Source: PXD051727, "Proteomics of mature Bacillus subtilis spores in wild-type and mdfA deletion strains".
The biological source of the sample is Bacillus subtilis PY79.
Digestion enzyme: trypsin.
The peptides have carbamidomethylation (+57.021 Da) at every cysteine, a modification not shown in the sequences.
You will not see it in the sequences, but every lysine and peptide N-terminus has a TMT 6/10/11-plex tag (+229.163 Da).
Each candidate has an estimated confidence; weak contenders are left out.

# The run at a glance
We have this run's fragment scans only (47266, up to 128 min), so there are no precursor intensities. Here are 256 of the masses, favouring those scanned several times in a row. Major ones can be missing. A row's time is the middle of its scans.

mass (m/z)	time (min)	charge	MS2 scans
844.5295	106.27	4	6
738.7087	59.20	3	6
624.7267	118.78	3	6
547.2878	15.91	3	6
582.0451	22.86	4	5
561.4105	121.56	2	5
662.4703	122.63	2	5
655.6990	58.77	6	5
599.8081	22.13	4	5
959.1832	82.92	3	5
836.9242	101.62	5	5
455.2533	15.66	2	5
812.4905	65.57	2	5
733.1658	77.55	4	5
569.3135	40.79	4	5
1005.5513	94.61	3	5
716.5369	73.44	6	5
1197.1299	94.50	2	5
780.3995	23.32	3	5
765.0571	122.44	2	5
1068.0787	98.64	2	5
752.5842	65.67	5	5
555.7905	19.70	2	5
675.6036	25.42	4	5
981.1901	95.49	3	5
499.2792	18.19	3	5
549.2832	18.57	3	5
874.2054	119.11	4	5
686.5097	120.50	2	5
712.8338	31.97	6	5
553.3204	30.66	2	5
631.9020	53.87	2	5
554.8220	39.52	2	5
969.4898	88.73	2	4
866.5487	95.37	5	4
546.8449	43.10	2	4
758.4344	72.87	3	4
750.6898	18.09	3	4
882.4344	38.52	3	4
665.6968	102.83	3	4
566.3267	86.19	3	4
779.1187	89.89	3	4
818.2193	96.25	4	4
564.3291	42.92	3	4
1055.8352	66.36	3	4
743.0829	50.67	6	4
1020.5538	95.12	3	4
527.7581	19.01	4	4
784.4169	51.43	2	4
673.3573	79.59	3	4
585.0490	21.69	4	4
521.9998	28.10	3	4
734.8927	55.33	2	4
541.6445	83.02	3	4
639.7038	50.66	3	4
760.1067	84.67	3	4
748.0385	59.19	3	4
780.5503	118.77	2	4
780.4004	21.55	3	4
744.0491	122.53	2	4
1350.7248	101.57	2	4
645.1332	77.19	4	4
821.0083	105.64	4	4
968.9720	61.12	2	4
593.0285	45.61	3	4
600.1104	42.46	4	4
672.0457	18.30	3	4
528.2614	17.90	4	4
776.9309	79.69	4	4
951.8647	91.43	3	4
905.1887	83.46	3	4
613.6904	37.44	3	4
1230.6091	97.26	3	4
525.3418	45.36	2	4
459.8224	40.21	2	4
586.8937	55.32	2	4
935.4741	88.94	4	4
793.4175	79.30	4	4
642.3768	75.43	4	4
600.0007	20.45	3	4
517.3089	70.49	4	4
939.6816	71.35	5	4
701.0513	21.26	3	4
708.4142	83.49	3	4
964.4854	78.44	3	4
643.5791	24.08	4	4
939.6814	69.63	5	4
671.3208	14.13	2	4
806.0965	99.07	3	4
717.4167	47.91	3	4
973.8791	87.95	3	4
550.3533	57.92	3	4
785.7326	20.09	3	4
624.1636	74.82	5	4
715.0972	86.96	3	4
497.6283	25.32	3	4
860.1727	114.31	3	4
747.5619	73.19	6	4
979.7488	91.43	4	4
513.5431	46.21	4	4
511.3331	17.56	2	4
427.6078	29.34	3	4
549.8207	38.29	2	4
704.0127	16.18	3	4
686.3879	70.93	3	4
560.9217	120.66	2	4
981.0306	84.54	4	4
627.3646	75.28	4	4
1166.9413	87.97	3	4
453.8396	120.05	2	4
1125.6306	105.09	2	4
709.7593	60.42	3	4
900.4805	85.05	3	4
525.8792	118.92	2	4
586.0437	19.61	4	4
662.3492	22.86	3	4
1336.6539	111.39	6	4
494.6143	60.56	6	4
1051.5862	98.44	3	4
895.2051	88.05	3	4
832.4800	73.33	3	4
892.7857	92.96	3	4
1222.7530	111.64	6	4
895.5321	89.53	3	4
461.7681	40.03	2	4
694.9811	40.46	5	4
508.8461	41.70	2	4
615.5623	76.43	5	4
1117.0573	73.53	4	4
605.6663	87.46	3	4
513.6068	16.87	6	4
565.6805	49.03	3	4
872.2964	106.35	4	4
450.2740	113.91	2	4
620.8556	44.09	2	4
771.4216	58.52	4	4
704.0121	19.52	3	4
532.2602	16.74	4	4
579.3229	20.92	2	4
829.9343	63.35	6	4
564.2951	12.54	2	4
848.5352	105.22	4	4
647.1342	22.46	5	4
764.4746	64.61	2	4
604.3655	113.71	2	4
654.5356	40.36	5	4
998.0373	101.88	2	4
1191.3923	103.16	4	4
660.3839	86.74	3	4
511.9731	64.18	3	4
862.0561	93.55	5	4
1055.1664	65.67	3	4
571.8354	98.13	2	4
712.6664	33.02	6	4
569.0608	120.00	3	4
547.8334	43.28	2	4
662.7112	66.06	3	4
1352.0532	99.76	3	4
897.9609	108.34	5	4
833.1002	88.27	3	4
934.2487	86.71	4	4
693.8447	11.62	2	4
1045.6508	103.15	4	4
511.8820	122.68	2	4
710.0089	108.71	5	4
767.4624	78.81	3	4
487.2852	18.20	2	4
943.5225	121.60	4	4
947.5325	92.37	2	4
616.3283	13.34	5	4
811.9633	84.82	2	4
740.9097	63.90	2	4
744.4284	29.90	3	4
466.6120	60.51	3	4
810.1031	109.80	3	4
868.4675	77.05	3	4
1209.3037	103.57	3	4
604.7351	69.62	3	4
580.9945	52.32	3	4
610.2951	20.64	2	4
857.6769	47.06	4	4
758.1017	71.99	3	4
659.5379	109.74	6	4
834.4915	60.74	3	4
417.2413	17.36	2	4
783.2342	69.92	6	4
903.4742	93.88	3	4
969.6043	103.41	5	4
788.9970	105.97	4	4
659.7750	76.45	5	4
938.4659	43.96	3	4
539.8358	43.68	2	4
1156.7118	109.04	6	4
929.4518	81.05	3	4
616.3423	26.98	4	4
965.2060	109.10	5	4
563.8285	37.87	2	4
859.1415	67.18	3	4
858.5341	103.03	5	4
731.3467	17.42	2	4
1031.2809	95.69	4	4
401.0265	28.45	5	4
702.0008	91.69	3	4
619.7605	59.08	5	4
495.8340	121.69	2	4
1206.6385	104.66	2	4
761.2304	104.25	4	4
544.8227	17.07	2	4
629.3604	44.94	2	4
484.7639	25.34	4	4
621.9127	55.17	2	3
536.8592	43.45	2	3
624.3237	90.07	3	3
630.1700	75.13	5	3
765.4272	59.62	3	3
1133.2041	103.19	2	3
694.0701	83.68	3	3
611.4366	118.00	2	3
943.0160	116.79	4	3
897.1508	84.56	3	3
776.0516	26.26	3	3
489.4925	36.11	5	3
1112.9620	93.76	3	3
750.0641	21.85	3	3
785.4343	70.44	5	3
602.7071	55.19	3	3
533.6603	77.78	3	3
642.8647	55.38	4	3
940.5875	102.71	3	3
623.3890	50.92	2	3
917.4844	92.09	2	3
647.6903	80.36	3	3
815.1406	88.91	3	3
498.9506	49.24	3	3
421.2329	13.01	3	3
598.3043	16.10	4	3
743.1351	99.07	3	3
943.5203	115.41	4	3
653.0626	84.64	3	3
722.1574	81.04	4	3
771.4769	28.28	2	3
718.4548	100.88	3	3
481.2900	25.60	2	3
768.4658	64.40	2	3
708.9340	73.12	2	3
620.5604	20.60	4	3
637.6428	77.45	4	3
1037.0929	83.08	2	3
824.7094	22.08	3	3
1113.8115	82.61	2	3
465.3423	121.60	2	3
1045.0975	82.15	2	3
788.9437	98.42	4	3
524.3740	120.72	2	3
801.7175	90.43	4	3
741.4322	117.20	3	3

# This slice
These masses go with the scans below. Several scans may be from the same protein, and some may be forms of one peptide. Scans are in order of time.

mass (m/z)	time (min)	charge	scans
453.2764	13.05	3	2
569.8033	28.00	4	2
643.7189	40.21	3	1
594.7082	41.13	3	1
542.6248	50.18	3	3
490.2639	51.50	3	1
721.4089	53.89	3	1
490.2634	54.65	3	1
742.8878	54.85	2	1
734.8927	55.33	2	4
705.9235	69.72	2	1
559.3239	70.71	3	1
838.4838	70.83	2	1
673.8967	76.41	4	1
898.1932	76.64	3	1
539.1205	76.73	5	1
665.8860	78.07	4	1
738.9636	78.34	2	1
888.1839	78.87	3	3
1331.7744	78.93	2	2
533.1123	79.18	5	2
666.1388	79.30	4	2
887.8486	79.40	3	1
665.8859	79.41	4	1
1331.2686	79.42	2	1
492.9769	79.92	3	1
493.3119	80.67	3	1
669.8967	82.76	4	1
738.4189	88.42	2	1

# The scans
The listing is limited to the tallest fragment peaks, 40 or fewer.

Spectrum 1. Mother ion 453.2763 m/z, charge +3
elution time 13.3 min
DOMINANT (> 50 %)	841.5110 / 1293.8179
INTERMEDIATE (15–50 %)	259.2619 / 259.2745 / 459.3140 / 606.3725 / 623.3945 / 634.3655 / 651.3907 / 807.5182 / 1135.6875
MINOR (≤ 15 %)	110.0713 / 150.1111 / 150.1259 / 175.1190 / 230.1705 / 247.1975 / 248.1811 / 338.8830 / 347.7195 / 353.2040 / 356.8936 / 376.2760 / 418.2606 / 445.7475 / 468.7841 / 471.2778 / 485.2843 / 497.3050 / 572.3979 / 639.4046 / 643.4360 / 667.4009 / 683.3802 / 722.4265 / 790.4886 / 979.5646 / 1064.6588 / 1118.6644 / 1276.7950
Annotation: b3-NH3 (634.37), a3 (623.39), y2-CH4SO (459.31), b3 (651.39), tag ion (230.17), y3-CH4SO (572.40), immonium H (110.07), b4 (722.43), y1 (376.28), b5++ (418.26), y4-CH4SO (643.44), b4-NH3++ (353.20), b2-NH3 (497.31)
Possible identities:
#1 RQHAIM[+15.9949]K (prob. 0.99)
Source protein: Asparagine--tRNA ligase (asnS, P39772)

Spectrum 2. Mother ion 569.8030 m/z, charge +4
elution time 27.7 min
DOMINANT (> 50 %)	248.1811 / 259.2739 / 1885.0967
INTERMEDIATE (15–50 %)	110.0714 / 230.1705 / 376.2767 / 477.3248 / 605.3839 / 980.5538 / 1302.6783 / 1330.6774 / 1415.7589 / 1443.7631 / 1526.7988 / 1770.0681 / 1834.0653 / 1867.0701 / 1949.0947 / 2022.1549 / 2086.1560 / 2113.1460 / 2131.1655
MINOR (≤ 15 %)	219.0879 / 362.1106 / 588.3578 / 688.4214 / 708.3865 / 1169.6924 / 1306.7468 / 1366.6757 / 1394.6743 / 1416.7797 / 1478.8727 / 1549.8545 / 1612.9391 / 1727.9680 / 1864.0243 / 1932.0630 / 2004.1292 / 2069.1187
Annotation: -
Possible identities: unidentified

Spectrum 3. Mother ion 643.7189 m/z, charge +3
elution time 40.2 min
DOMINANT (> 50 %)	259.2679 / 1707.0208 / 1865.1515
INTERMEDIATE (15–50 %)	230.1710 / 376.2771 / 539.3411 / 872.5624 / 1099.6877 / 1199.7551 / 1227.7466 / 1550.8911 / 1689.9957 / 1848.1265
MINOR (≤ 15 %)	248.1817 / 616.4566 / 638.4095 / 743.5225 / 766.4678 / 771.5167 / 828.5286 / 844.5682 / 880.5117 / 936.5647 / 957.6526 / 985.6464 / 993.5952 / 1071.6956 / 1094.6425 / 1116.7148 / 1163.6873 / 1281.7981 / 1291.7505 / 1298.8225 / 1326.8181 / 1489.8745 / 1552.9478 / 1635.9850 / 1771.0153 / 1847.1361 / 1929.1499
Annotation: b7-CH4SO (1227.75), y2 (539.34), b6-CH4SO (1099.69), b4-CH4SO (872.56), tag ion (230.17), y1 (376.28), y3 (638.41), b8-CH4SO (1326.82), y5 (880.51), b5-CH4SO (985.65), y9 (1552.95), b7 (1291.75), precursor (1929.15), y6 (993.60), y7 (1094.64), y4 (766.47), b3-CH4SO (771.52), b6 (1163.69), b4 (936.56), b9-CH4SO (1489.87)
Possible identities:
#1 M[+15.9949]KTTINQVYK (prob. 0.99)
Source protein: Asparagine--tRNA ligase (asnS, P39772)

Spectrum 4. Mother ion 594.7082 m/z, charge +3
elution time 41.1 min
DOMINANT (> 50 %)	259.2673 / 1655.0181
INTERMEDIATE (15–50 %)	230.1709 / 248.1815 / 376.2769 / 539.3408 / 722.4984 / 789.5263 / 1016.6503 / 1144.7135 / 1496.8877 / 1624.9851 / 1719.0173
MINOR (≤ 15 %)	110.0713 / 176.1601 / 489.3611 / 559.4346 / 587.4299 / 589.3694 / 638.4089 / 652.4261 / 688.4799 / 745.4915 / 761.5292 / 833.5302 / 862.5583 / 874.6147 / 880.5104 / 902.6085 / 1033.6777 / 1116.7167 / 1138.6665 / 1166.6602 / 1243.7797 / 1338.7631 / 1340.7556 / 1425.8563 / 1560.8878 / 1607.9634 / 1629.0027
Relative to scan 3, this peptide measures about 147.03 Da lighter. The peaks in common include scan 3's y1, y2, y3 and y5. Shifted by that mass: that scan's b4 to 789.53 (b3 here), b6 to 1016.65 (b5 here), b7 to 1144.71 (b6 here).
Annotation: tag ion (230.17), y1 (376.28), y2 (539.34), b5 (1016.65), b6 (1144.71), b3 (789.53), a6 (1116.72), a4 (874.61), a3 (761.53), b1 (587.43), a1 (559.43), y3 (638.41), b4 (902.61), y5 (880.51), b7 (1243.78), b2 (688.48)
Possible identities:
#1 KTTINQVYK (prob. 0.99)
Source protein: Asparagine--tRNA ligase (asnS, P39772)

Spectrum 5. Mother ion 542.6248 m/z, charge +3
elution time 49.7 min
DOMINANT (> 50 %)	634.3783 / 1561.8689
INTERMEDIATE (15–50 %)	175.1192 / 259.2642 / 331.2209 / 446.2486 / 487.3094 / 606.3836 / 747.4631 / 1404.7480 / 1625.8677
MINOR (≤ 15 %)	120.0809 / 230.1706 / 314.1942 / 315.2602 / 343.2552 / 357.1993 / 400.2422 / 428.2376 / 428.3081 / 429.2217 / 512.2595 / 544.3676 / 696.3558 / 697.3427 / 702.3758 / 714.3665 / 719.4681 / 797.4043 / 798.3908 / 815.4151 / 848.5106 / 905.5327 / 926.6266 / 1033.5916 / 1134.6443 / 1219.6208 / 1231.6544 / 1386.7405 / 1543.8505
Annotation: b4 (634.38), y2 (331.22), b5 (747.46), b3 (487.31), a4 (606.38), y3 (446.25), y1 (175.12), precursor (1625.87), tag ion (230.17), b6 (848.51), b10-CH4SO (1231.65), immonium F (120.08), b8 (1033.59), y2-NH3 (314.19), y3-NH3 (429.22), y11-CH4SO (1219.62), b7 (905.53), b1 (343.26), a1 (315.26), y7-CH4SO (815.42), y3-H2O (428.24), a5 (719.47), y6-CH4SO (714.37)
Possible identities:
#1 ISGFITGQM[+15.9949]N[+0.9840]RR (prob. 0.98)
Source protein: Uncharacterized protein YhcM (yhcM, P54597)

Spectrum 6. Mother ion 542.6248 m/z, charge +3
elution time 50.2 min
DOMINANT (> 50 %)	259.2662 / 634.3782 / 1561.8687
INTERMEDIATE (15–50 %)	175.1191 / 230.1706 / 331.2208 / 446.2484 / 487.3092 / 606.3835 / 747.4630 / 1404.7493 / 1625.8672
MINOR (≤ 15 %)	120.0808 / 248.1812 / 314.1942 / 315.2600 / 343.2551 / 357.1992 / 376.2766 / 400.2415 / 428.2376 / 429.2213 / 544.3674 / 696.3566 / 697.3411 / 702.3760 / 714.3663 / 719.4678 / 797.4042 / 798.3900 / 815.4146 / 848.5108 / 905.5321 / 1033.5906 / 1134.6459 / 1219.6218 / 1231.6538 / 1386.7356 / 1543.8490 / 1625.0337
The same precursor as scan 5. The peaks in common include that scan's b4, b5, b6, b7, b8, y1, y2 and y3.
Annotation: b4 (634.38), y2 (331.22), b3 (487.31), a4 (606.38), b5 (747.46), y3 (446.25), y1 (175.12), tag ion (230.17), precursor (1625.87), b6 (848.51), immonium F (120.08), y11-CH4SO (1219.62), b8 (1033.59), y3-NH3 (429.22), y7-CH4SO (815.41), b10-CH4SO (1231.65), a1 (315.26), b7 (905.53), a5 (719.47), b1 (343.26), y2-NH3 (314.19), y3-H2O (428.24), y6-CH4SO (714.37)
Possible identities:
#1 ISGFITGQM[+15.9949]N[+0.9840]RR (prob. 0.98)
Source protein: Uncharacterized protein YhcM (yhcM, P54597)

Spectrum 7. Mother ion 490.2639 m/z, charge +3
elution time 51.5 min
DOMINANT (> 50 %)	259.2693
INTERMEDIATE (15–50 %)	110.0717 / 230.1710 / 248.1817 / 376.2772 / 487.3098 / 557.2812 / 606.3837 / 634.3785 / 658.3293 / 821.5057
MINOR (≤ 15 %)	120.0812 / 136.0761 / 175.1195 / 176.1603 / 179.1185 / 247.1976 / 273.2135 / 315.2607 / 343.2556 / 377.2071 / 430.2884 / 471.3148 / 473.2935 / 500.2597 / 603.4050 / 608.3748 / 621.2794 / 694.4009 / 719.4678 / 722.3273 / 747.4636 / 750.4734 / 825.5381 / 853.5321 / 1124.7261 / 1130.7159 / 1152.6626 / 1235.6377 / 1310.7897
Relative to scan 5, the neutral mass is about 157.08 Da lighter. Shared peaks include that scan's b1, b3, b4, b5 and y1.
Annotation: b4 (634.38), a4 (606.38), tag ion (230.17), b3 (487.31), y6-CH4SO (658.33), y5-CH4SO (557.28), b1 (343.26), immonium F (120.08), y6 (722.33), y5 (621.28), y1 (175.12), a1 (315.26), b2 (430.29), b5 (747.46), a5 (719.47), y4-CH4SO (500.26)
Possible identities:
#1 ISGFITGQM[+15.9949]NR (prob. 0.99)
Source protein: Uncharacterized protein YhcM (yhcM, P54597)

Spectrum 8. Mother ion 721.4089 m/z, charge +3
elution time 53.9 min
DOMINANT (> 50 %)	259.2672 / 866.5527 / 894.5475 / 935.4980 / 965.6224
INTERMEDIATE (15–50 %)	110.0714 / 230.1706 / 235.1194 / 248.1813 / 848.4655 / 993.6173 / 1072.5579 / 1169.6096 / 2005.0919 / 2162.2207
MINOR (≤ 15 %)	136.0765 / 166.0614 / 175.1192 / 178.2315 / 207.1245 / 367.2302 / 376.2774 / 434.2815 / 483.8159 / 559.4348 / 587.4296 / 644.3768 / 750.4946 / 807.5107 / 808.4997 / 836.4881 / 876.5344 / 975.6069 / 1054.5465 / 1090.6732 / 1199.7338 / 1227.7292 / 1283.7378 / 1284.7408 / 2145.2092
Annotation: b4 (894.55), a5 (965.62), y9 (935.50), a4 (866.55), b5 (993.62), y11 (1169.61), tag ion (230.17), precursor (2162.22), y8 (848.47), y10 (1072.56), immonium H (110.07), int(PH) (235.12), b3 (807.51), y1 (175.12), b7 (1227.73), a7 (1199.73), int(PH-CO) (207.12), b1 (587.43), b4-H2O (876.53), y10-H2O (1054.55), a1 (559.43), immonium Y (136.08), b5-H2O (975.61), y6 (644.38), b2 (750.49), b6 (1090.67)
Possible identities:
#1 KYGSVPHSGFGLGLER (prob. 0.99)
Source protein: Asparagine--tRNA ligase (asnS, P39772)

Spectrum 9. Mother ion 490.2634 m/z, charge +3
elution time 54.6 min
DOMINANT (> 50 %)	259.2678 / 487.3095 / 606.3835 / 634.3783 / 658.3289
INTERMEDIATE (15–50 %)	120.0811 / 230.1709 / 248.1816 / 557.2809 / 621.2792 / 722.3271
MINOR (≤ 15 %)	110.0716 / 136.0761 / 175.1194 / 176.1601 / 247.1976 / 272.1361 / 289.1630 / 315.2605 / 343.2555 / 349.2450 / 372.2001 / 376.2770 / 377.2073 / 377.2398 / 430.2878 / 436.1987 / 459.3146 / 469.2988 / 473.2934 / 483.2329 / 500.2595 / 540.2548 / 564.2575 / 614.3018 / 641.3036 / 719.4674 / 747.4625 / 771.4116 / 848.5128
Same precursor as scan 7, but 3 min later. Shared peaks include that scan's b1, b2, b3, b4, b5, y1, y5 and y6.
Annotation: b4 (634.38), b3 (487.31), a4 (606.38), y6-CH4SO (658.33), y5-CH4SO (557.28), tag ion (230.17), immonium F (120.08), y6 (722.33), y5 (621.28), b1 (343.26), b5 (747.46), b2 (430.29), y1 (175.12), y4-CH4SO (500.26), a1 (315.26), y3-CH4SO (372.20), a5 (719.47), a3 (459.31), y3 (436.20), y2 (289.16), b6 (848.51), y4 (564.26), y2-NH3 (272.14), b3-H2O (469.30), y8-NH3++ (483.23), y7-CH4SO (771.41)
Possible identities:
#1 ISGFITGQM[+15.9949]NR (prob. 0.99)
Source protein: Uncharacterized protein YhcM (yhcM, P54597)

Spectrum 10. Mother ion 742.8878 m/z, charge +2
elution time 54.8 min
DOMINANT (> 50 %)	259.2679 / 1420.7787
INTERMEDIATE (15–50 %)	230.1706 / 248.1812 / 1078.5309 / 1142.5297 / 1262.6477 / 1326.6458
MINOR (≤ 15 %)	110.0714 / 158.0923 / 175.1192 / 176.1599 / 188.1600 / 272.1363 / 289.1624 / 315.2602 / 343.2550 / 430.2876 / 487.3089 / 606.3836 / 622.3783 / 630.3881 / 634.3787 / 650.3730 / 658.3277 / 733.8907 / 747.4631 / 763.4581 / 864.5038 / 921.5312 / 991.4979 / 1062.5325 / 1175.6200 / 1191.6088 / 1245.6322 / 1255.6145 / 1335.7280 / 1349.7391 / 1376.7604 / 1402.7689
Against scan 7, this peptide measures about 15.99 Da heavier. The peaks in common include scan 7's b1, b2, b3, b4, b5 and y1.
Annotation: tag ion (230.17), y10 (1142.53), a1 (315.26), b1 (343.26), b4 (634.38), y1 (175.12), b3 (487.31), a4 (606.38), b2 (430.29), b5 (747.46), y1-NH3 (158.09), y2 (289.16), y2-NH3 (272.14), precursor-H2O++ (733.89)
Possible identities:
#1 ISGFITGQM[+31.9898]NR (prob. 0.85)
Source protein: Uncharacterized protein YhcM (yhcM, P54597)

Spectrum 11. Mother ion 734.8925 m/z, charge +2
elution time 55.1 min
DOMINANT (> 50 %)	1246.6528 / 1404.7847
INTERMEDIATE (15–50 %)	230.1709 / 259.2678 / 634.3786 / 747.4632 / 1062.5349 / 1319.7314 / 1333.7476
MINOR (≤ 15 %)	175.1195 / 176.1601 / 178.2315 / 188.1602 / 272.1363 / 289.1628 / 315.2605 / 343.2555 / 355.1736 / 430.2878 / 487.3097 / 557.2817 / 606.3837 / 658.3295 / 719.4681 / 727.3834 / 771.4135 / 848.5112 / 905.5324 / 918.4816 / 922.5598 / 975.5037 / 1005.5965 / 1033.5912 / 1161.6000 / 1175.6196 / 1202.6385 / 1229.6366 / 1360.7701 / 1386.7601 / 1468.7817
Same neutral mass as scan 7, at another charge, but 4 min later. Shared peaks include that scan's b1, b2, b3, b4, b5 and y1.
Annotation: y10-CH4SO (1062.53), tag ion (230.17), b4 (634.38), b5 (747.46), a1 (315.26), a4 (606.38), b1 (343.26), b6 (848.51), y9-CH4SO (975.50), b8 (1033.59), y1 (175.12), b7 (905.53), b3 (487.31), a8 (1005.60), b2 (430.29), precursor (1468.78), a5 (719.47), y2-NH3 (272.14), y6-CH4SO (658.33), y2 (289.16), y8-CH4SO (918.48), y7-CH4SO (771.41), y5-CH4SO (557.28)
Possible identities:
#1 ISGFITGQM[+15.9949]NR (prob. 0.99)
Source protein: Uncharacterized protein YhcM (yhcM, P54597)

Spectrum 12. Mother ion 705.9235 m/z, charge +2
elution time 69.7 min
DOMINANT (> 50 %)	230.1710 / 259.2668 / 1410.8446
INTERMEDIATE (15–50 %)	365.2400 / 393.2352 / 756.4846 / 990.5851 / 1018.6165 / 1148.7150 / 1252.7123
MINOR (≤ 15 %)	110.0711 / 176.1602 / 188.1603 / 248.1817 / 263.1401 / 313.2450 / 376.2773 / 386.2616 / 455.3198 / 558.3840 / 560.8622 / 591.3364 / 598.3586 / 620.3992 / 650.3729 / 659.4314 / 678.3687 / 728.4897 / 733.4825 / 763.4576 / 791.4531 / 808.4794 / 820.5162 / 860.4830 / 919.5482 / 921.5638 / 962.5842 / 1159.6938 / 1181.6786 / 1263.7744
Annotation: tag ion (230.17), precursor (1410.84), int(PTSLK) (756.48), y7 (1018.62), b1 (393.24), a1 (365.24), b6 (1148.72), b4 (678.37), y3 (620.40), b5 (791.45), y5 (820.52), a5 (763.46), y2 (263.14), y6 (921.56), int(SLK) (558.38), y4 (733.48), int(TSLK) (659.43), b3 (591.34), a4 (650.37)
Possible identities:
#1 YPTSLKPF (prob. 0.99)
Source protein: Asparagine--tRNA ligase (asnS, P39772)

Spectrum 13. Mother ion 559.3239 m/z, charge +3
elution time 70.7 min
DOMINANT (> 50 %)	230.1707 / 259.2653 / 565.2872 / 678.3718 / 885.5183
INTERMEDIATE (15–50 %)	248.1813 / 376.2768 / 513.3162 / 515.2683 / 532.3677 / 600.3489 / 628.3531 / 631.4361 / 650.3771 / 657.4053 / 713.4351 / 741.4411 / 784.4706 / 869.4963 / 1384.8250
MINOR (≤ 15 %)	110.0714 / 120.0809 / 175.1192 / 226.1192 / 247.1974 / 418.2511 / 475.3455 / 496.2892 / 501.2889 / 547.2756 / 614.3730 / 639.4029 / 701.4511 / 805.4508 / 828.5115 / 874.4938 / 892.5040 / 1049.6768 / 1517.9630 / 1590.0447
Annotation: b3 (565.29), y8 (885.52), b4 (678.37), tag ion (230.17), y6 (713.44), y5 (600.35), y7 (784.47), y4 (513.32), a4 (650.38), b4-CH4SO (614.37), b3-CH4SO (501.29), b3-H2O (547.28), b2 (418.25), y4-NH3 (496.29), y1 (175.12), b6-H2O (874.49), b6 (892.50), b6-CH4SO (828.51)
Possible identities:
#1 STM[+15.9949]LITALSPQIR (prob. 0.99)
Source protein: Uncharacterized protein YhcM (yhcM, P54597)

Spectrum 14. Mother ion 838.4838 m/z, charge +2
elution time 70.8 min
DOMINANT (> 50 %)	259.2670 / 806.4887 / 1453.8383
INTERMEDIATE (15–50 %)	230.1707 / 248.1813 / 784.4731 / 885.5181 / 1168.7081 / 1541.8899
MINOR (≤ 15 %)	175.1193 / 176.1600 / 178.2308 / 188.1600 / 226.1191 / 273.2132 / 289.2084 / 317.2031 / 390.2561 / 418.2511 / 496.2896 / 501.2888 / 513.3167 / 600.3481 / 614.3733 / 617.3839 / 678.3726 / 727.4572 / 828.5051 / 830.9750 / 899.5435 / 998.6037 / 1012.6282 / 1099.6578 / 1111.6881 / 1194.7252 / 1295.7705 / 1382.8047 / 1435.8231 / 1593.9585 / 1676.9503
Same neutral mass as scan 13, in a different charge state and at about the same time. Shared peaks include scan 13's b2, b4, y1, y4, y5, y7 and y8.
Annotation: precursor-CH4SO++ (806.49), tag ion (230.17), y7 (784.47), y8 (885.52), b4-CH4SO (614.37), y11-CH4SO (1194.73), y12-CH4SO (1295.77), y9 (998.60), b5-CH4SO (727.46), y1 (175.12), y4-NH3 (496.29), y10 (1111.69), b8-CH4SO (1012.63), b7-CH4SO (899.54), y4 (513.32), b3-CH4SO (501.29), b1 (317.20), a2 (390.26), b9-CH4SO (1099.66), b2 (418.25), y5 (600.35), a1 (289.21), b6-CH4SO (828.51), b4 (678.37)
Possible identities:
#1 STM[+15.9949]LITALSPQIR (prob. 0.99)
Source protein: Uncharacterized protein YhcM (yhcM, P54597)

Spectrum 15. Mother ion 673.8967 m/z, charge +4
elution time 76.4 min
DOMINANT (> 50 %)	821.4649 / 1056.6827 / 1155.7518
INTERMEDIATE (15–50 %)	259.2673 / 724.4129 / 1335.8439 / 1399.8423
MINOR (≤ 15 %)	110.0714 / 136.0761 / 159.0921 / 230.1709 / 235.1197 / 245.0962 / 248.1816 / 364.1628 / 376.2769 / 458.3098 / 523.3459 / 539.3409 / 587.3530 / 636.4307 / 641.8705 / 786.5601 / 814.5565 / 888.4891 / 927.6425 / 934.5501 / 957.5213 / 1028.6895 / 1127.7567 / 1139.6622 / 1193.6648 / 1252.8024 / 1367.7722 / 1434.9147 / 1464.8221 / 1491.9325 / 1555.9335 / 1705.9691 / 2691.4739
Annotation: b6 (1155.75), b5 (1056.68), y7 (821.46), b8 (1399.84), y6 (724.41), b8-CH4SO (1335.84), y5 (587.35), b4 (927.64), a6 (1127.76), b7 (1252.80), b3 (814.56), tag ion (230.17), int(PH) (235.12), int(PM[+15.9949]) (245.10), a3 (786.56), a5 (1028.69), y4 (458.31), immonium H (110.07), y11 (1193.66), b10-CH4SO (1491.93), b9-CH4SO (1434.91), int(PHE) (364.16), y8 (934.55), b10 (1555.93)
Possible identities:
#1 KNLIEVPM[+15.9949]VGTTIPHEIIGR isolated at M+1 (prob. 0.98)
Source protein: Small ribosomal subunit protein uS5 (rpsE, P21467)

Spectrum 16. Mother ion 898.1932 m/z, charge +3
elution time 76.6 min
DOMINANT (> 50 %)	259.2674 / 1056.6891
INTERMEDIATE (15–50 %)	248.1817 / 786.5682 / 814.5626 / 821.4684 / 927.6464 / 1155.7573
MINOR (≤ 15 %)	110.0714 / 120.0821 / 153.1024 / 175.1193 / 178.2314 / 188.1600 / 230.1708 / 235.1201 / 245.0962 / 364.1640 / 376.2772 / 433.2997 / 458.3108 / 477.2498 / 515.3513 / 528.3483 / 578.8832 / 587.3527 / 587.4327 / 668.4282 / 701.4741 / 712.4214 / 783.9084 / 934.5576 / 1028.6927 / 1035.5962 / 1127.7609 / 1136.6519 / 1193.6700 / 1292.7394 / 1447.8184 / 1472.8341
Annotation: b5 (1056.69), y7 (821.47), b6 (1155.76), b3 (814.56), b4 (927.65), a3 (786.57), a5 (1028.69), y11 (1193.67), y14-CH4SO (1472.83), y12 (1292.74), tag ion (230.17), int(PM[+15.9949]) (245.10), y9 (1035.60), int(PH) (235.12), y4 (458.31), b2 (701.47), int(IPHE) (477.25), y8 (934.56), a6 (1127.76), immonium H (110.07), int(PHE) (364.16), y10 (1136.65), b1 (587.43), y5 (587.35), y1 (175.12)
Possible identities:
#1 KNLIEVPM[+15.9949]VGTTIPHEIIGR isolated at M+1 (prob. 0.95)
Source protein: Small ribosomal subunit protein uS5 (rpsE, P21467)

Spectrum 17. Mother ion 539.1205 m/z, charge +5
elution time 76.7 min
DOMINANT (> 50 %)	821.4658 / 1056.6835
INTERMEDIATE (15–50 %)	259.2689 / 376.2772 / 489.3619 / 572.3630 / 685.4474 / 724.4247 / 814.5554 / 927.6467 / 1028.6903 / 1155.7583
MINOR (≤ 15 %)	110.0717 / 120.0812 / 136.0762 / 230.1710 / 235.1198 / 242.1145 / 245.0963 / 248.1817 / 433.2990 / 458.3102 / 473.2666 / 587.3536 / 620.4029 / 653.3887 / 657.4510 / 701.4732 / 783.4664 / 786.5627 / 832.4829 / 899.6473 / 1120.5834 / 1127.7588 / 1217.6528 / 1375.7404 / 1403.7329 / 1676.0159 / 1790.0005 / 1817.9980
Annotation: b5 (1056.68), y7 (821.47), b6 (1155.76), b3 (814.56), b4 (927.65), a5 (1028.69), immonium H (110.07), a3 (786.56), tag ion (230.17), y5 (587.35), a4 (899.65), a6 (1127.76), y4 (458.31), int(PH) (235.12), b2 (701.47), int(PM[+15.9949]) (245.10)
Possible identities:
#1 KNLIEVPM[+15.9949]VGTTIPHEIIGR (prob. 0.90)
Source protein: Small ribosomal subunit protein uS5 (rpsE, P21467)
Probably co-isolated: VSVGIM[+15.9949]YMIK (3+, m/z 538.98): y1 (376.28), y2 (489.36), b4 (572.36), y3 (620.40), b5 (685.45), y4 (783.47), b6 (832.48)

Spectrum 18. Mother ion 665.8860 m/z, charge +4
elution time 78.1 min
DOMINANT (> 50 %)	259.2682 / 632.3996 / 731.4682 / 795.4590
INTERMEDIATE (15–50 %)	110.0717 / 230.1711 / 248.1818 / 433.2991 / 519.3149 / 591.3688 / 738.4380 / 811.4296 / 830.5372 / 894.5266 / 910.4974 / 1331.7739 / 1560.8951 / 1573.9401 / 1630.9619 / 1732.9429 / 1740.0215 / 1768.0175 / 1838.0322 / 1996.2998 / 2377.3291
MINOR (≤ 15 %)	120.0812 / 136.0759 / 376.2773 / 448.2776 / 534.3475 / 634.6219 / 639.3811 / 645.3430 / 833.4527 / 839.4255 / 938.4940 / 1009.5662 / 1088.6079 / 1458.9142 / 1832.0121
Annotation: b5 (731.47), b4 (632.40), y6 (795.46), b3 (519.31), b6 (830.54), y4 (591.37), tag ion (230.17), y5 (738.44), y7 (894.53), y2 (433.30), immonium H (110.07), y1 (376.28), immonium F (120.08), y3 (534.35), y9 (1088.61), b2 (448.28), b10 (1458.91)
Possible identities:
#1 FAALVVVGDKNGHVGFGTGK (prob. 0.90)
Source protein: Small ribosomal subunit protein uS5 (rpsE, P21467)

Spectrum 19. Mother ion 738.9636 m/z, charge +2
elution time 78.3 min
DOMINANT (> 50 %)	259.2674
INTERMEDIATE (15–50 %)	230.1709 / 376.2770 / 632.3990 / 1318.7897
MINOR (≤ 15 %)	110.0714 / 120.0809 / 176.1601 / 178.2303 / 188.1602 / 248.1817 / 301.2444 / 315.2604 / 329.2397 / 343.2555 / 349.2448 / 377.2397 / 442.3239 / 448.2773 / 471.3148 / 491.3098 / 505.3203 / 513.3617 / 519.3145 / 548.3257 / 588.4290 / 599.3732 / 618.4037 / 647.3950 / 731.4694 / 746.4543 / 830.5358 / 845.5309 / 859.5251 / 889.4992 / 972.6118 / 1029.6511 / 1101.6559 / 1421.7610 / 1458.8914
Compared with scan 18, this peptide measures about 1183.60 Da lighter. The peaks in common include scan 18's b2, b3, b4, b5, b6 and y1.
Annotation: tag ion (230.17), y1 (376.28), b4 (632.40), b5 (731.47), b3 (519.31), b6 (830.54), b2 (448.28), y4 (647.40), y3 (548.33), b9 (1101.66), b1 (377.24), a1 (349.24), y6 (845.53), y8 (1029.65), immonium F (120.08)
Possible identities:
#1 FAALVVVGDK (prob. 0.99)
Source protein: Small ribosomal subunit protein uS5 (rpsE, P21467)

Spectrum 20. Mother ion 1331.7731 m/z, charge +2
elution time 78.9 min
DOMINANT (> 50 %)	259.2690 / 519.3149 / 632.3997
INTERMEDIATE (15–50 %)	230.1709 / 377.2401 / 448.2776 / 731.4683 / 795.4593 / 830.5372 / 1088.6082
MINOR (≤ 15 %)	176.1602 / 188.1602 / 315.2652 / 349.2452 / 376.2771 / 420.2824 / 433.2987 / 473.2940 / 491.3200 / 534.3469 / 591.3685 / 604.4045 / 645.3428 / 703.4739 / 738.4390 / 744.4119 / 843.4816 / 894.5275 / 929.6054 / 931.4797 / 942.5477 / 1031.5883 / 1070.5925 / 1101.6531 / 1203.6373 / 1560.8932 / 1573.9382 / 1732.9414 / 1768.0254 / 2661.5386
Annotation: b4 (632.40), b3 (519.31), b5 (731.47), y9 (1088.61), tag ion (230.17), b2 (448.28), b6 (830.54), y6 (795.46), b1 (377.24), y7 (894.53), b11 (1573.94), y4 (591.37), precursor (2661.54), a1 (349.25), y11 (1560.89), a4 (604.40), y2 (433.30), y10 (1203.64), int(DK) (473.29), y5 (738.44), a3 (491.32), y8 (1031.59), b7 (929.61), b9 (1101.65), a2 (420.28), y1 (376.28), int(GDKN[+0.9840]) (645.34), y3 (534.35), a5 (703.47), y13 (1732.94), y9-H2O (1070.59), b13 (1768.03)
Possible identities:
#1 FAALVVVGDKN[+0.9840]GHVGFGTGK isolated at M+1 (prob. 0.90)
Source protein: Small ribosomal subunit protein uS5 (rpsE, P21467)

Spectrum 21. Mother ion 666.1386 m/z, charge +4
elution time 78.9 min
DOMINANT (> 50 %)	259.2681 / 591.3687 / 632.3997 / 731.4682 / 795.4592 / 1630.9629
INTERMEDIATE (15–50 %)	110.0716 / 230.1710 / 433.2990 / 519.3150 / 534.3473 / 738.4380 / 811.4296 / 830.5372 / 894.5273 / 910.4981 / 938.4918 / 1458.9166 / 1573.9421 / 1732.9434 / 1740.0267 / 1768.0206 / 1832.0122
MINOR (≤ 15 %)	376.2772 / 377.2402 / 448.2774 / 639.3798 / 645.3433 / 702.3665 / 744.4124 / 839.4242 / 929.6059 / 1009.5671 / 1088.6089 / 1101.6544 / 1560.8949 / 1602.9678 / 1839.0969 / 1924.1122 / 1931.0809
Against scan 18, this peptide measures about 1.01 Da heavier. Shared peaks include scan 18's y1, y2, y3, y4, y5, y6, y7 and y9.
Annotation: b4 (632.40), b5 (731.47), y6 (795.46), b12 (1630.96), y4 (591.37), b6 (830.54), b3 (519.32), b13 (1768.02), a13 (1740.03), tag ion (230.17), b11 (1573.94), y2 (433.30), y5 (738.44), y7 (894.53), immonium H (110.07), y13 (1732.94), b10 (1458.92), y3 (534.35), y14 (1832.01), y9 (1088.61), int(GDKN[+0.9840]) (645.34), a12 (1602.97), b2 (448.28), b15 (1924.11), b9 (1101.65), y11 (1560.89), y1 (376.28), b7 (929.61), b1 (377.24), y15 (1931.08)
Possible identities:
#1 FAALVVVGDKN[+0.9840]GHVGFGTGK (prob. 0.99)
Source protein: Small ribosomal subunit protein uS5 (rpsE, P21467)

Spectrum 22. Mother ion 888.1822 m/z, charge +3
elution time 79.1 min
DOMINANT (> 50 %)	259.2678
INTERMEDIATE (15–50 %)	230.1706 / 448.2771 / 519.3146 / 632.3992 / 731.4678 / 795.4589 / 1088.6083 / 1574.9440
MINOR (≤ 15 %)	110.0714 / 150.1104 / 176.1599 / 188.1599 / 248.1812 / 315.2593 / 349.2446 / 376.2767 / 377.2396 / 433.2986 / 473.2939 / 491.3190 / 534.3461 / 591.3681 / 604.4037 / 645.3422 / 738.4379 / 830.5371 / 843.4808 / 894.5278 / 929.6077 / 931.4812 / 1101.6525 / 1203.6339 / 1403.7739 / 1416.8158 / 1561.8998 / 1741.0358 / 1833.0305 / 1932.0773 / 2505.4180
Annotation: tag ion (230.17), b4 (632.40), b3 (519.31), y9 (1088.61), y6 (795.46), b5 (731.47), b2 (448.28), b1 (377.24), b6 (830.54), y7 (894.53), y4 (591.37), y1 (376.28), a1 (349.24), int(DK) (473.29), b9 (1101.65), y2 (433.30), y5 (738.44), y10 (1203.63), y3 (534.35), b7 (929.61), a4 (604.40), int(GDKN[+0.9840]) (645.34), immonium H (110.07), a3 (491.32)
Possible identities:
#1 FAALVVVGDKN[+0.9840]GHVGFGTGK isolated at M+1 (prob. 0.90)
Source protein: Small ribosomal subunit protein uS5 (rpsE, P21467)

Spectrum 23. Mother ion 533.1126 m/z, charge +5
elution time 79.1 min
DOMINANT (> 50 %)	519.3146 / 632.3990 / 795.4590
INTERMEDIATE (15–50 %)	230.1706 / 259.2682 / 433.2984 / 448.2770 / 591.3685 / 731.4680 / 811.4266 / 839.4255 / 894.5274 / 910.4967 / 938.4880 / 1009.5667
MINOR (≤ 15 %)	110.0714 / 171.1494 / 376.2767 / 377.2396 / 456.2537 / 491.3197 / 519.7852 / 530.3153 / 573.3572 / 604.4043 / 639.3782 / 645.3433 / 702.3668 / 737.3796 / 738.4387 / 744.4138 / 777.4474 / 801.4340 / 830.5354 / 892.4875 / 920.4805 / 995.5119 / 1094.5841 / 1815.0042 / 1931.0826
Same neutral mass as scan 21, in a different charge state and at about the same time. Shared peaks include scan 21's b6, y1, y2, y4, y5, y6, y7 and y15.
Annotation: b4 (632.40), b3 (519.31), y6 (795.46), b5 (731.47), b2 (448.28), y4 (591.37), tag ion (230.17), y2 (433.30), y7 (894.53), y5 (738.44), immonium H (110.07), y6-H2O (777.45), y1 (376.28), b1 (377.24), b6 (830.54), a4 (604.40), a3 (491.32), int(GDKN[+0.9840]) (645.34), y15 (1931.08), y4-H2O (573.36), int(GDK) (530.32)
Possible identities:
#1 FAALVVVGDKN[+0.9840]GHVGFGTGK (prob. 0.85)
Source protein: Small ribosomal subunit protein uS5 (rpsE, P21467)

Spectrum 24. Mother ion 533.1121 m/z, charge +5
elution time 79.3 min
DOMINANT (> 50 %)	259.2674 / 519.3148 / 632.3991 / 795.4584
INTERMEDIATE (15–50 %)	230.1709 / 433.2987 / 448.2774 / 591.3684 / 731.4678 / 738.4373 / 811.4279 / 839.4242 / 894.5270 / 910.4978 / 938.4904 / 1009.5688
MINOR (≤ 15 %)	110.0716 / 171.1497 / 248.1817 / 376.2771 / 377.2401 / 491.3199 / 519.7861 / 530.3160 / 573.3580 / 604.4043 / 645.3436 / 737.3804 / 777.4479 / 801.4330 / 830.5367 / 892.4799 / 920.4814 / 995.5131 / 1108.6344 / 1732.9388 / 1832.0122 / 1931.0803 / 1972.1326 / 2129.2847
Same neutral mass as scan 21, at another charge and at about the same time. Shared peaks include that scan's y2, y4, y5, y6, y7, y13, y14 and y15.
Annotation: b4 (632.40), b3 (519.31), y6 (795.46), b5 (731.47), y4 (591.37), b2 (448.28), tag ion (230.17), y2 (433.30), y7 (894.53), y5 (738.44), immonium H (110.07), y14 (1832.01), y1 (376.28), y6-H2O (777.45), y13 (1732.94), b1 (377.24), a4 (604.40), int(GDKN[+0.9840]) (645.34), b6 (830.54), a3 (491.32), y4-H2O (573.36), y15 (1931.08), int(GDK) (530.32)
Possible identities:
#1 FAALVVVGDKN[+0.9840]GHVGFGTGK (prob. 0.90)
Source protein: Small ribosomal subunit protein uS5 (rpsE, P21467)

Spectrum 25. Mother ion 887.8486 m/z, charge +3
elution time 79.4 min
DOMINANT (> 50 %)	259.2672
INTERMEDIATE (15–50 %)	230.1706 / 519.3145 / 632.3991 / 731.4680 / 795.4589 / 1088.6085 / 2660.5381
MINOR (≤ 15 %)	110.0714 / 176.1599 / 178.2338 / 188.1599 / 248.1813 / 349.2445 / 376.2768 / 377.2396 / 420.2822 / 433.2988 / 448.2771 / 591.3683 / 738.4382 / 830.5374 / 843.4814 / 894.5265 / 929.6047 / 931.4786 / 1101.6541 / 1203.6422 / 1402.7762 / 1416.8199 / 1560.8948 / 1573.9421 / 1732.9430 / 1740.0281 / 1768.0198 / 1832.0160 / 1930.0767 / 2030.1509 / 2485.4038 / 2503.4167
The same neutral mass as scan 24, at another charge and at about the same time. Recurring here: scan 24's y1, y2, y4, y5, y6, y7, y13 and y14.
Annotation: tag ion (230.17), b3 (519.31), b4 (632.40), y6 (795.46), y9 (1088.61), b5 (731.47), b11 (1573.94), b2 (448.28), y11 (1560.89), b1 (377.24), b6 (830.54), y7 (894.53), y4 (591.37), b13 (1768.02), a13 (1740.03), a1 (349.24), y1 (376.28), y13 (1732.94), y2 (433.30), y16 (2030.15), y14 (1832.02), b9 (1101.65), b7 (929.60), y5 (738.44), a2 (420.28), immonium H (110.07), y10 (1203.64)
Possible identities:
#1 FAALVVVGDKN[+0.9840]GHVGFGTGK (prob. 0.99)
Source protein: Small ribosomal subunit protein uS5 (rpsE, P21467)

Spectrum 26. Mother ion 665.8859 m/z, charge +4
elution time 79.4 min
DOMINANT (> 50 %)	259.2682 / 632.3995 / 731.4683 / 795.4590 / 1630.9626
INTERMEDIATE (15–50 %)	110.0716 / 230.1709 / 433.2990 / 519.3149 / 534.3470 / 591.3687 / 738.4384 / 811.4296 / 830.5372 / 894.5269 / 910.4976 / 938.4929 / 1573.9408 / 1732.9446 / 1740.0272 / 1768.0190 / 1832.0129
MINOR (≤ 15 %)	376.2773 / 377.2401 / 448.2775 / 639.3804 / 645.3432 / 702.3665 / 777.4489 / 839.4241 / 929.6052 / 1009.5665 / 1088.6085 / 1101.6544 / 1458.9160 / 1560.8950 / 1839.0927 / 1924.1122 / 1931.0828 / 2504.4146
The same precursor as scan 18. Recurring here: scan 18's y1, y2, y3, y4, y5, y6, y7 and y9.
Annotation: b5 (731.47), b4 (632.40), y6 (795.46), b3 (519.31), y4 (591.37), b6 (830.54), tag ion (230.17), y2 (433.30), immonium H (110.07), y7 (894.53), y5 (738.44), y3 (534.35), b2 (448.28), b10 (1458.92), y9 (1088.61), b7 (929.61), b1 (377.24), b9 (1101.65), y1 (376.28), y6-H2O (777.45)
Possible identities:
#1 FAALVVVGDKNGHVGFGTGK (prob. 0.90)
Source protein: Small ribosomal subunit protein uS5 (rpsE, P21467)

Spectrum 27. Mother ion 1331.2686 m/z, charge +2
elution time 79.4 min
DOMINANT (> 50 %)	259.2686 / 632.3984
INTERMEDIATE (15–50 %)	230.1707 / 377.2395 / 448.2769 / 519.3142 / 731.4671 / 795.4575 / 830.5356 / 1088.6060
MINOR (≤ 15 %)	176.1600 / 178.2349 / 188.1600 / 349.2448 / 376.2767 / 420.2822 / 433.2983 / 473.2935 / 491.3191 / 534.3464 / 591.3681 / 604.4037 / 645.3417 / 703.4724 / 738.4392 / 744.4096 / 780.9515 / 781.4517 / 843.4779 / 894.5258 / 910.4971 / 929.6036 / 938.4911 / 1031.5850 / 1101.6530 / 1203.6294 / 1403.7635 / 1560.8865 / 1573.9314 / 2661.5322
Same neutral mass as scan 25, in a different charge state and at about the same time. The peaks in common include that scan's y2, y4, y5, y6, y7, y9, y10 and y11.
Annotation: b4 (632.40), b3 (519.31), b5 (731.47), tag ion (230.17), y9 (1088.61), b2 (448.28), b6 (830.54), y6 (795.46), b1 (377.24), precursor (2661.53), y7 (894.53), y4 (591.37), b11 (1573.93), a1 (349.24), b7 (929.60), a4 (604.40), y2 (433.30), a3 (491.32), a2 (420.28), y5 (738.44), a5 (703.47), y1 (376.28), y8 (1031.59), b9 (1101.65), int(DK) (473.29), y3 (534.35), y10 (1203.63), int(GDKN[+0.9840]) (645.34), y11++ (780.95), y11 (1560.89)
Possible identities:
#1 FAALVVVGDKN[+0.9840]GHVGFGTGK (prob. 0.99)
Source protein: Small ribosomal subunit protein uS5 (rpsE, P21467)

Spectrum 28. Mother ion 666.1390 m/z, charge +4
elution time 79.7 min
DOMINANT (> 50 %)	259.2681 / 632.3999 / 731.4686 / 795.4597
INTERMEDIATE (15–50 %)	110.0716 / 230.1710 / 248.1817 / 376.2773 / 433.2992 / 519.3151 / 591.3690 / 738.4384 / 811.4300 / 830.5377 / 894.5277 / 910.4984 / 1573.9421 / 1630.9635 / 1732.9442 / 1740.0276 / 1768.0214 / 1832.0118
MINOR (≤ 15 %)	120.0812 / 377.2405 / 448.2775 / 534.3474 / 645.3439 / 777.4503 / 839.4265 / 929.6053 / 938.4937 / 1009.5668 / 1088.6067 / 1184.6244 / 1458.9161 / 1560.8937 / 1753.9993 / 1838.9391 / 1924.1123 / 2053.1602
Same neutral mass as scan 23, at another charge. Shared peaks include that scan's b5, b6, y1, y2, y4, y5, y6 and y7.
Annotation: b5 (731.47), b4 (632.40), y6 (795.46), b12 (1630.96), tag ion (230.17), b3 (519.32), y4 (591.37), b6 (830.54), a13 (1740.03), b11 (1573.94), b13 (1768.02), immonium H (110.07), y13 (1732.94), y2 (433.30), y1 (376.28), y14 (1832.01), y7 (894.53), y5 (738.44), y3 (534.35), b16-H2O (2053.16), b10 (1458.92), b2 (448.28), int(GDKN[+0.9840]) (645.34), y9 (1088.61), immonium F (120.08), b15 (1924.11), b1 (377.24), b7 (929.61), y11 (1560.89), y6-H2O (777.45)
Possible identities:
#1 FAALVVVGDKN[+0.9840]GHVGFGTGK (prob. 0.98)
Source protein: Small ribosomal subunit protein uS5 (rpsE, P21467)

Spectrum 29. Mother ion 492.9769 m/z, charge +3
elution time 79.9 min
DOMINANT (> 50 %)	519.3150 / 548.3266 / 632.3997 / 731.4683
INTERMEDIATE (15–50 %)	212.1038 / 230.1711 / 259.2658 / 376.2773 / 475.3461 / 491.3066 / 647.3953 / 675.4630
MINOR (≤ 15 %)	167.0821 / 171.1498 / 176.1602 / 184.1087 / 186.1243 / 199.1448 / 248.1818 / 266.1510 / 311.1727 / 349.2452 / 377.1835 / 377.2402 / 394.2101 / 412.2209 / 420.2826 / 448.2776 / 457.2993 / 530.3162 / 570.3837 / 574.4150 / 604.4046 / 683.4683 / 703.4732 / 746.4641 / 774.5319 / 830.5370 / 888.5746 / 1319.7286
The same neutral mass as scan 19, at another charge, but 2 min later. Shared peaks include scan 19's b2, b3, b4, b5, b6, y1, y3 and y4.
Annotation: b4 (632.40), y3 (548.33), b5 (731.47), b3 (519.32), y1 (376.28), y4 (647.40), tag ion (230.17), y2 (491.31), b2 (448.28), b6 (830.54), a4 (604.40), y5 (746.46), b1 (377.24), a5 (703.47), int(VV-CO) (171.15), a2 (420.28), y3-NH3++ (266.15), a1 (349.25), int(VV) (199.14), y3-H2O (530.32)
Possible identities:
#1 FAALVVVGDK (prob. 0.99)
Source protein: Small ribosomal subunit protein uS5 (rpsE, P21467)

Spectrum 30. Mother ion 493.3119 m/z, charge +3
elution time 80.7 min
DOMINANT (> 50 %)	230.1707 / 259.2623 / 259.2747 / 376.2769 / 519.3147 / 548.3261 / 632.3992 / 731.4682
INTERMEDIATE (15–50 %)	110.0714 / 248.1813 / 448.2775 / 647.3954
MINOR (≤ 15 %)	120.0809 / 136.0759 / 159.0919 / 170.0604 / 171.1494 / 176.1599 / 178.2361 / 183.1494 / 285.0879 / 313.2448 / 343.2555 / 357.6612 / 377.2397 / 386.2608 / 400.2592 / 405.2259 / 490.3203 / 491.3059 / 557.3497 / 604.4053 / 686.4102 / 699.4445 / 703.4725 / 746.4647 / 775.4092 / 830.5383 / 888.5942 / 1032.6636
Annotation: b4 (632.40), y3 (548.33), tag ion (230.17), b5 (731.47), b3 (519.31), y1 (376.28), y4 (647.40), b2 (448.28), y2 (491.31), b6 (830.54), immonium F (120.08), b1 (377.24), a4 (604.41), a5 (703.47), y5 (746.46)
Possible identities:
#1 FAALVVVGDK isolated at M+1 (prob. 0.99)
Source protein: Small ribosomal subunit protein uS5 (rpsE, P21467)

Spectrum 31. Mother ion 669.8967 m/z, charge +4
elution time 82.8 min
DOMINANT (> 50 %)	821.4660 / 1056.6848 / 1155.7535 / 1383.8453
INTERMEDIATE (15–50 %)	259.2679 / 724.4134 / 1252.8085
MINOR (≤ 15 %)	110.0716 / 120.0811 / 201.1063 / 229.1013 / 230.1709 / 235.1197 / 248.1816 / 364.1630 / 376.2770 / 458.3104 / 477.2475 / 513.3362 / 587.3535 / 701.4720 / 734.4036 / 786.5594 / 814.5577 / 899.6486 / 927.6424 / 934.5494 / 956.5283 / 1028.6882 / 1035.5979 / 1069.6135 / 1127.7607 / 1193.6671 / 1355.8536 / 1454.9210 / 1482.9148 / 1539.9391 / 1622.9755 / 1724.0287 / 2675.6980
Annotation: b6 (1155.75), b5 (1056.68), y7 (821.47), b8 (1383.85), y6 (724.41), b7 (1252.81), b4 (927.64), y5 (587.35), a6 (1127.76), a5 (1028.69), b3 (814.56), int(PH) (235.12), b10 (1539.94), b9 (1482.91), tag ion (230.17), y4 (458.31), b11-H2O (1622.98), a3 (786.56), y11 (1193.67), immonium H (110.07), int(PM) (229.10), a4 (899.65), int(PHE) (364.16), y9 (1035.60), int(PM-CO) (201.11), a8 (1355.85), int(IPHE) (477.25), b12-H2O (1724.03), y8 (934.55), b2 (701.47), a9 (1454.92)
Possible identities:
#1 KNLIEVPMVGTTIPHEIIGR isolated at M+1 (prob. 0.99)
Source protein: Small ribosomal subunit protein uS5 (rpsE, P21467)

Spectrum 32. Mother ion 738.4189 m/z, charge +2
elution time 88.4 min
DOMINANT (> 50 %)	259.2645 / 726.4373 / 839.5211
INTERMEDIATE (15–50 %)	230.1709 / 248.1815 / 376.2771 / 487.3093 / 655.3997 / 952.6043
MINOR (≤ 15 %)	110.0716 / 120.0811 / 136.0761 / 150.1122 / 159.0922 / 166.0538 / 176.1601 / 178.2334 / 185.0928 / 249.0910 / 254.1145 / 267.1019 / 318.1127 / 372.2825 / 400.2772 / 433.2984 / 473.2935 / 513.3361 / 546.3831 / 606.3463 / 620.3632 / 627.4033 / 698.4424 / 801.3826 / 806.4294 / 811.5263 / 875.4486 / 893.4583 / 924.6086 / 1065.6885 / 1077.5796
Annotation: b6 (726.44), b7 (839.52), tag ion (230.17), b5 (655.40), b8 (952.60), b3 (487.31), y1 (166.05), y2 (267.10), a6 (698.44), a7 (811.53), b2 (400.28), a8 (924.61), a5 (627.40), y2-H2O (249.09), b9 (1065.69), a2 (372.28)
Possible identities:
#1 GISPAALIIGSTM[+15.9949] (prob. 0.99)
Source protein: Uncharacterized protein YhcM (yhcM, P54597)

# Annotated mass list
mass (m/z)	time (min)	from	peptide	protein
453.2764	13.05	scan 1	RQHAIM[+15.9949]K	asnS
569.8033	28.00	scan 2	unassigned	-
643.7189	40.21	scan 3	M[+15.9949]KTTINQVYK	asnS
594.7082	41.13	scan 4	KTTINQVYK	asnS
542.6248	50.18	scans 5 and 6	ISGFITGQM[+15.9949]N[+0.9840]RR	yhcM
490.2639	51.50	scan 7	ISGFITGQM[+15.9949]NR	yhcM
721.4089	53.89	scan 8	KYGSVPHSGFGLGLER	asnS
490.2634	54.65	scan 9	ISGFITGQM[+15.9949]NR	yhcM
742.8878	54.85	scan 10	ISGFITGQM[+31.9898]NR	yhcM
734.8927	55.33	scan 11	ISGFITGQM[+15.9949]NR	yhcM
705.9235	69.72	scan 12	YPTSLKPF	asnS
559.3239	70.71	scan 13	STM[+15.9949]LITALSPQIR	yhcM
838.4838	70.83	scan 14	STM[+15.9949]LITALSPQIR	yhcM
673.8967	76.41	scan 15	KNLIEVPM[+15.9949]VGTTIPHEIIGR isolated at M+1	rpsE
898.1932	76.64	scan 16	KNLIEVPM[+15.9949]VGTTIPHEIIGR isolated at M+1	rpsE
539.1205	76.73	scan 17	KNLIEVPM[+15.9949]VGTTIPHEIIGR	rpsE
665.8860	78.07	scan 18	FAALVVVGDKNGHVGFGTGK	rpsE
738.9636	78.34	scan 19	FAALVVVGDK	rpsE
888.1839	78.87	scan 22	FAALVVVGDKN[+0.9840]GHVGFGTGK isolated at M+1	rpsE
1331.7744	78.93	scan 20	FAALVVVGDKN[+0.9840]GHVGFGTGK isolated at M+1	rpsE
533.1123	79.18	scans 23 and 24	FAALVVVGDKN[+0.9840]GHVGFGTGK	rpsE
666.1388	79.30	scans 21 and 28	FAALVVVGDKN[+0.9840]GHVGFGTGK	rpsE
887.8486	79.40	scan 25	FAALVVVGDKN[+0.9840]GHVGFGTGK	rpsE
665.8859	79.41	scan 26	FAALVVVGDKNGHVGFGTGK	rpsE
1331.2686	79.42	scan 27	FAALVVVGDKN[+0.9840]GHVGFGTGK	rpsE
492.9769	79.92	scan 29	FAALVVVGDK	rpsE
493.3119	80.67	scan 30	FAALVVVGDK isolated at M+1	rpsE
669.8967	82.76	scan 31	KNLIEVPMVGTTIPHEIIGR isolated at M+1	rpsE
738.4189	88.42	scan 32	GISPAALIIGSTM[+15.9949]	yhcM

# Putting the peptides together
- Scans 1, 3, 4, 8 and 12: 5 peptides of Asparagine--tRNA ligase (asnS, P39772). These scans cover residues 1-10, 125-131, 321-328 and 389-404 of its 430 residues.
- Scans 5, 6, 7, 9, 10, 11, 13, 14 and 32: 4 peptides of Uncharacterized protein YhcM (yhcM, P54597). These scans cover residues 8-30 and 33-44 of its 151 residues.
- Scans 15, 16, 17, 18, 19, 20, 21, 22, 23, 24, 25, 26, 27, 28, 29, 30 and 31: 3 peptides of Small ribosomal subunit protein uS5 (rpsE, P21467). These scans cover residues 33-52 and 69-88 of its 166 residues.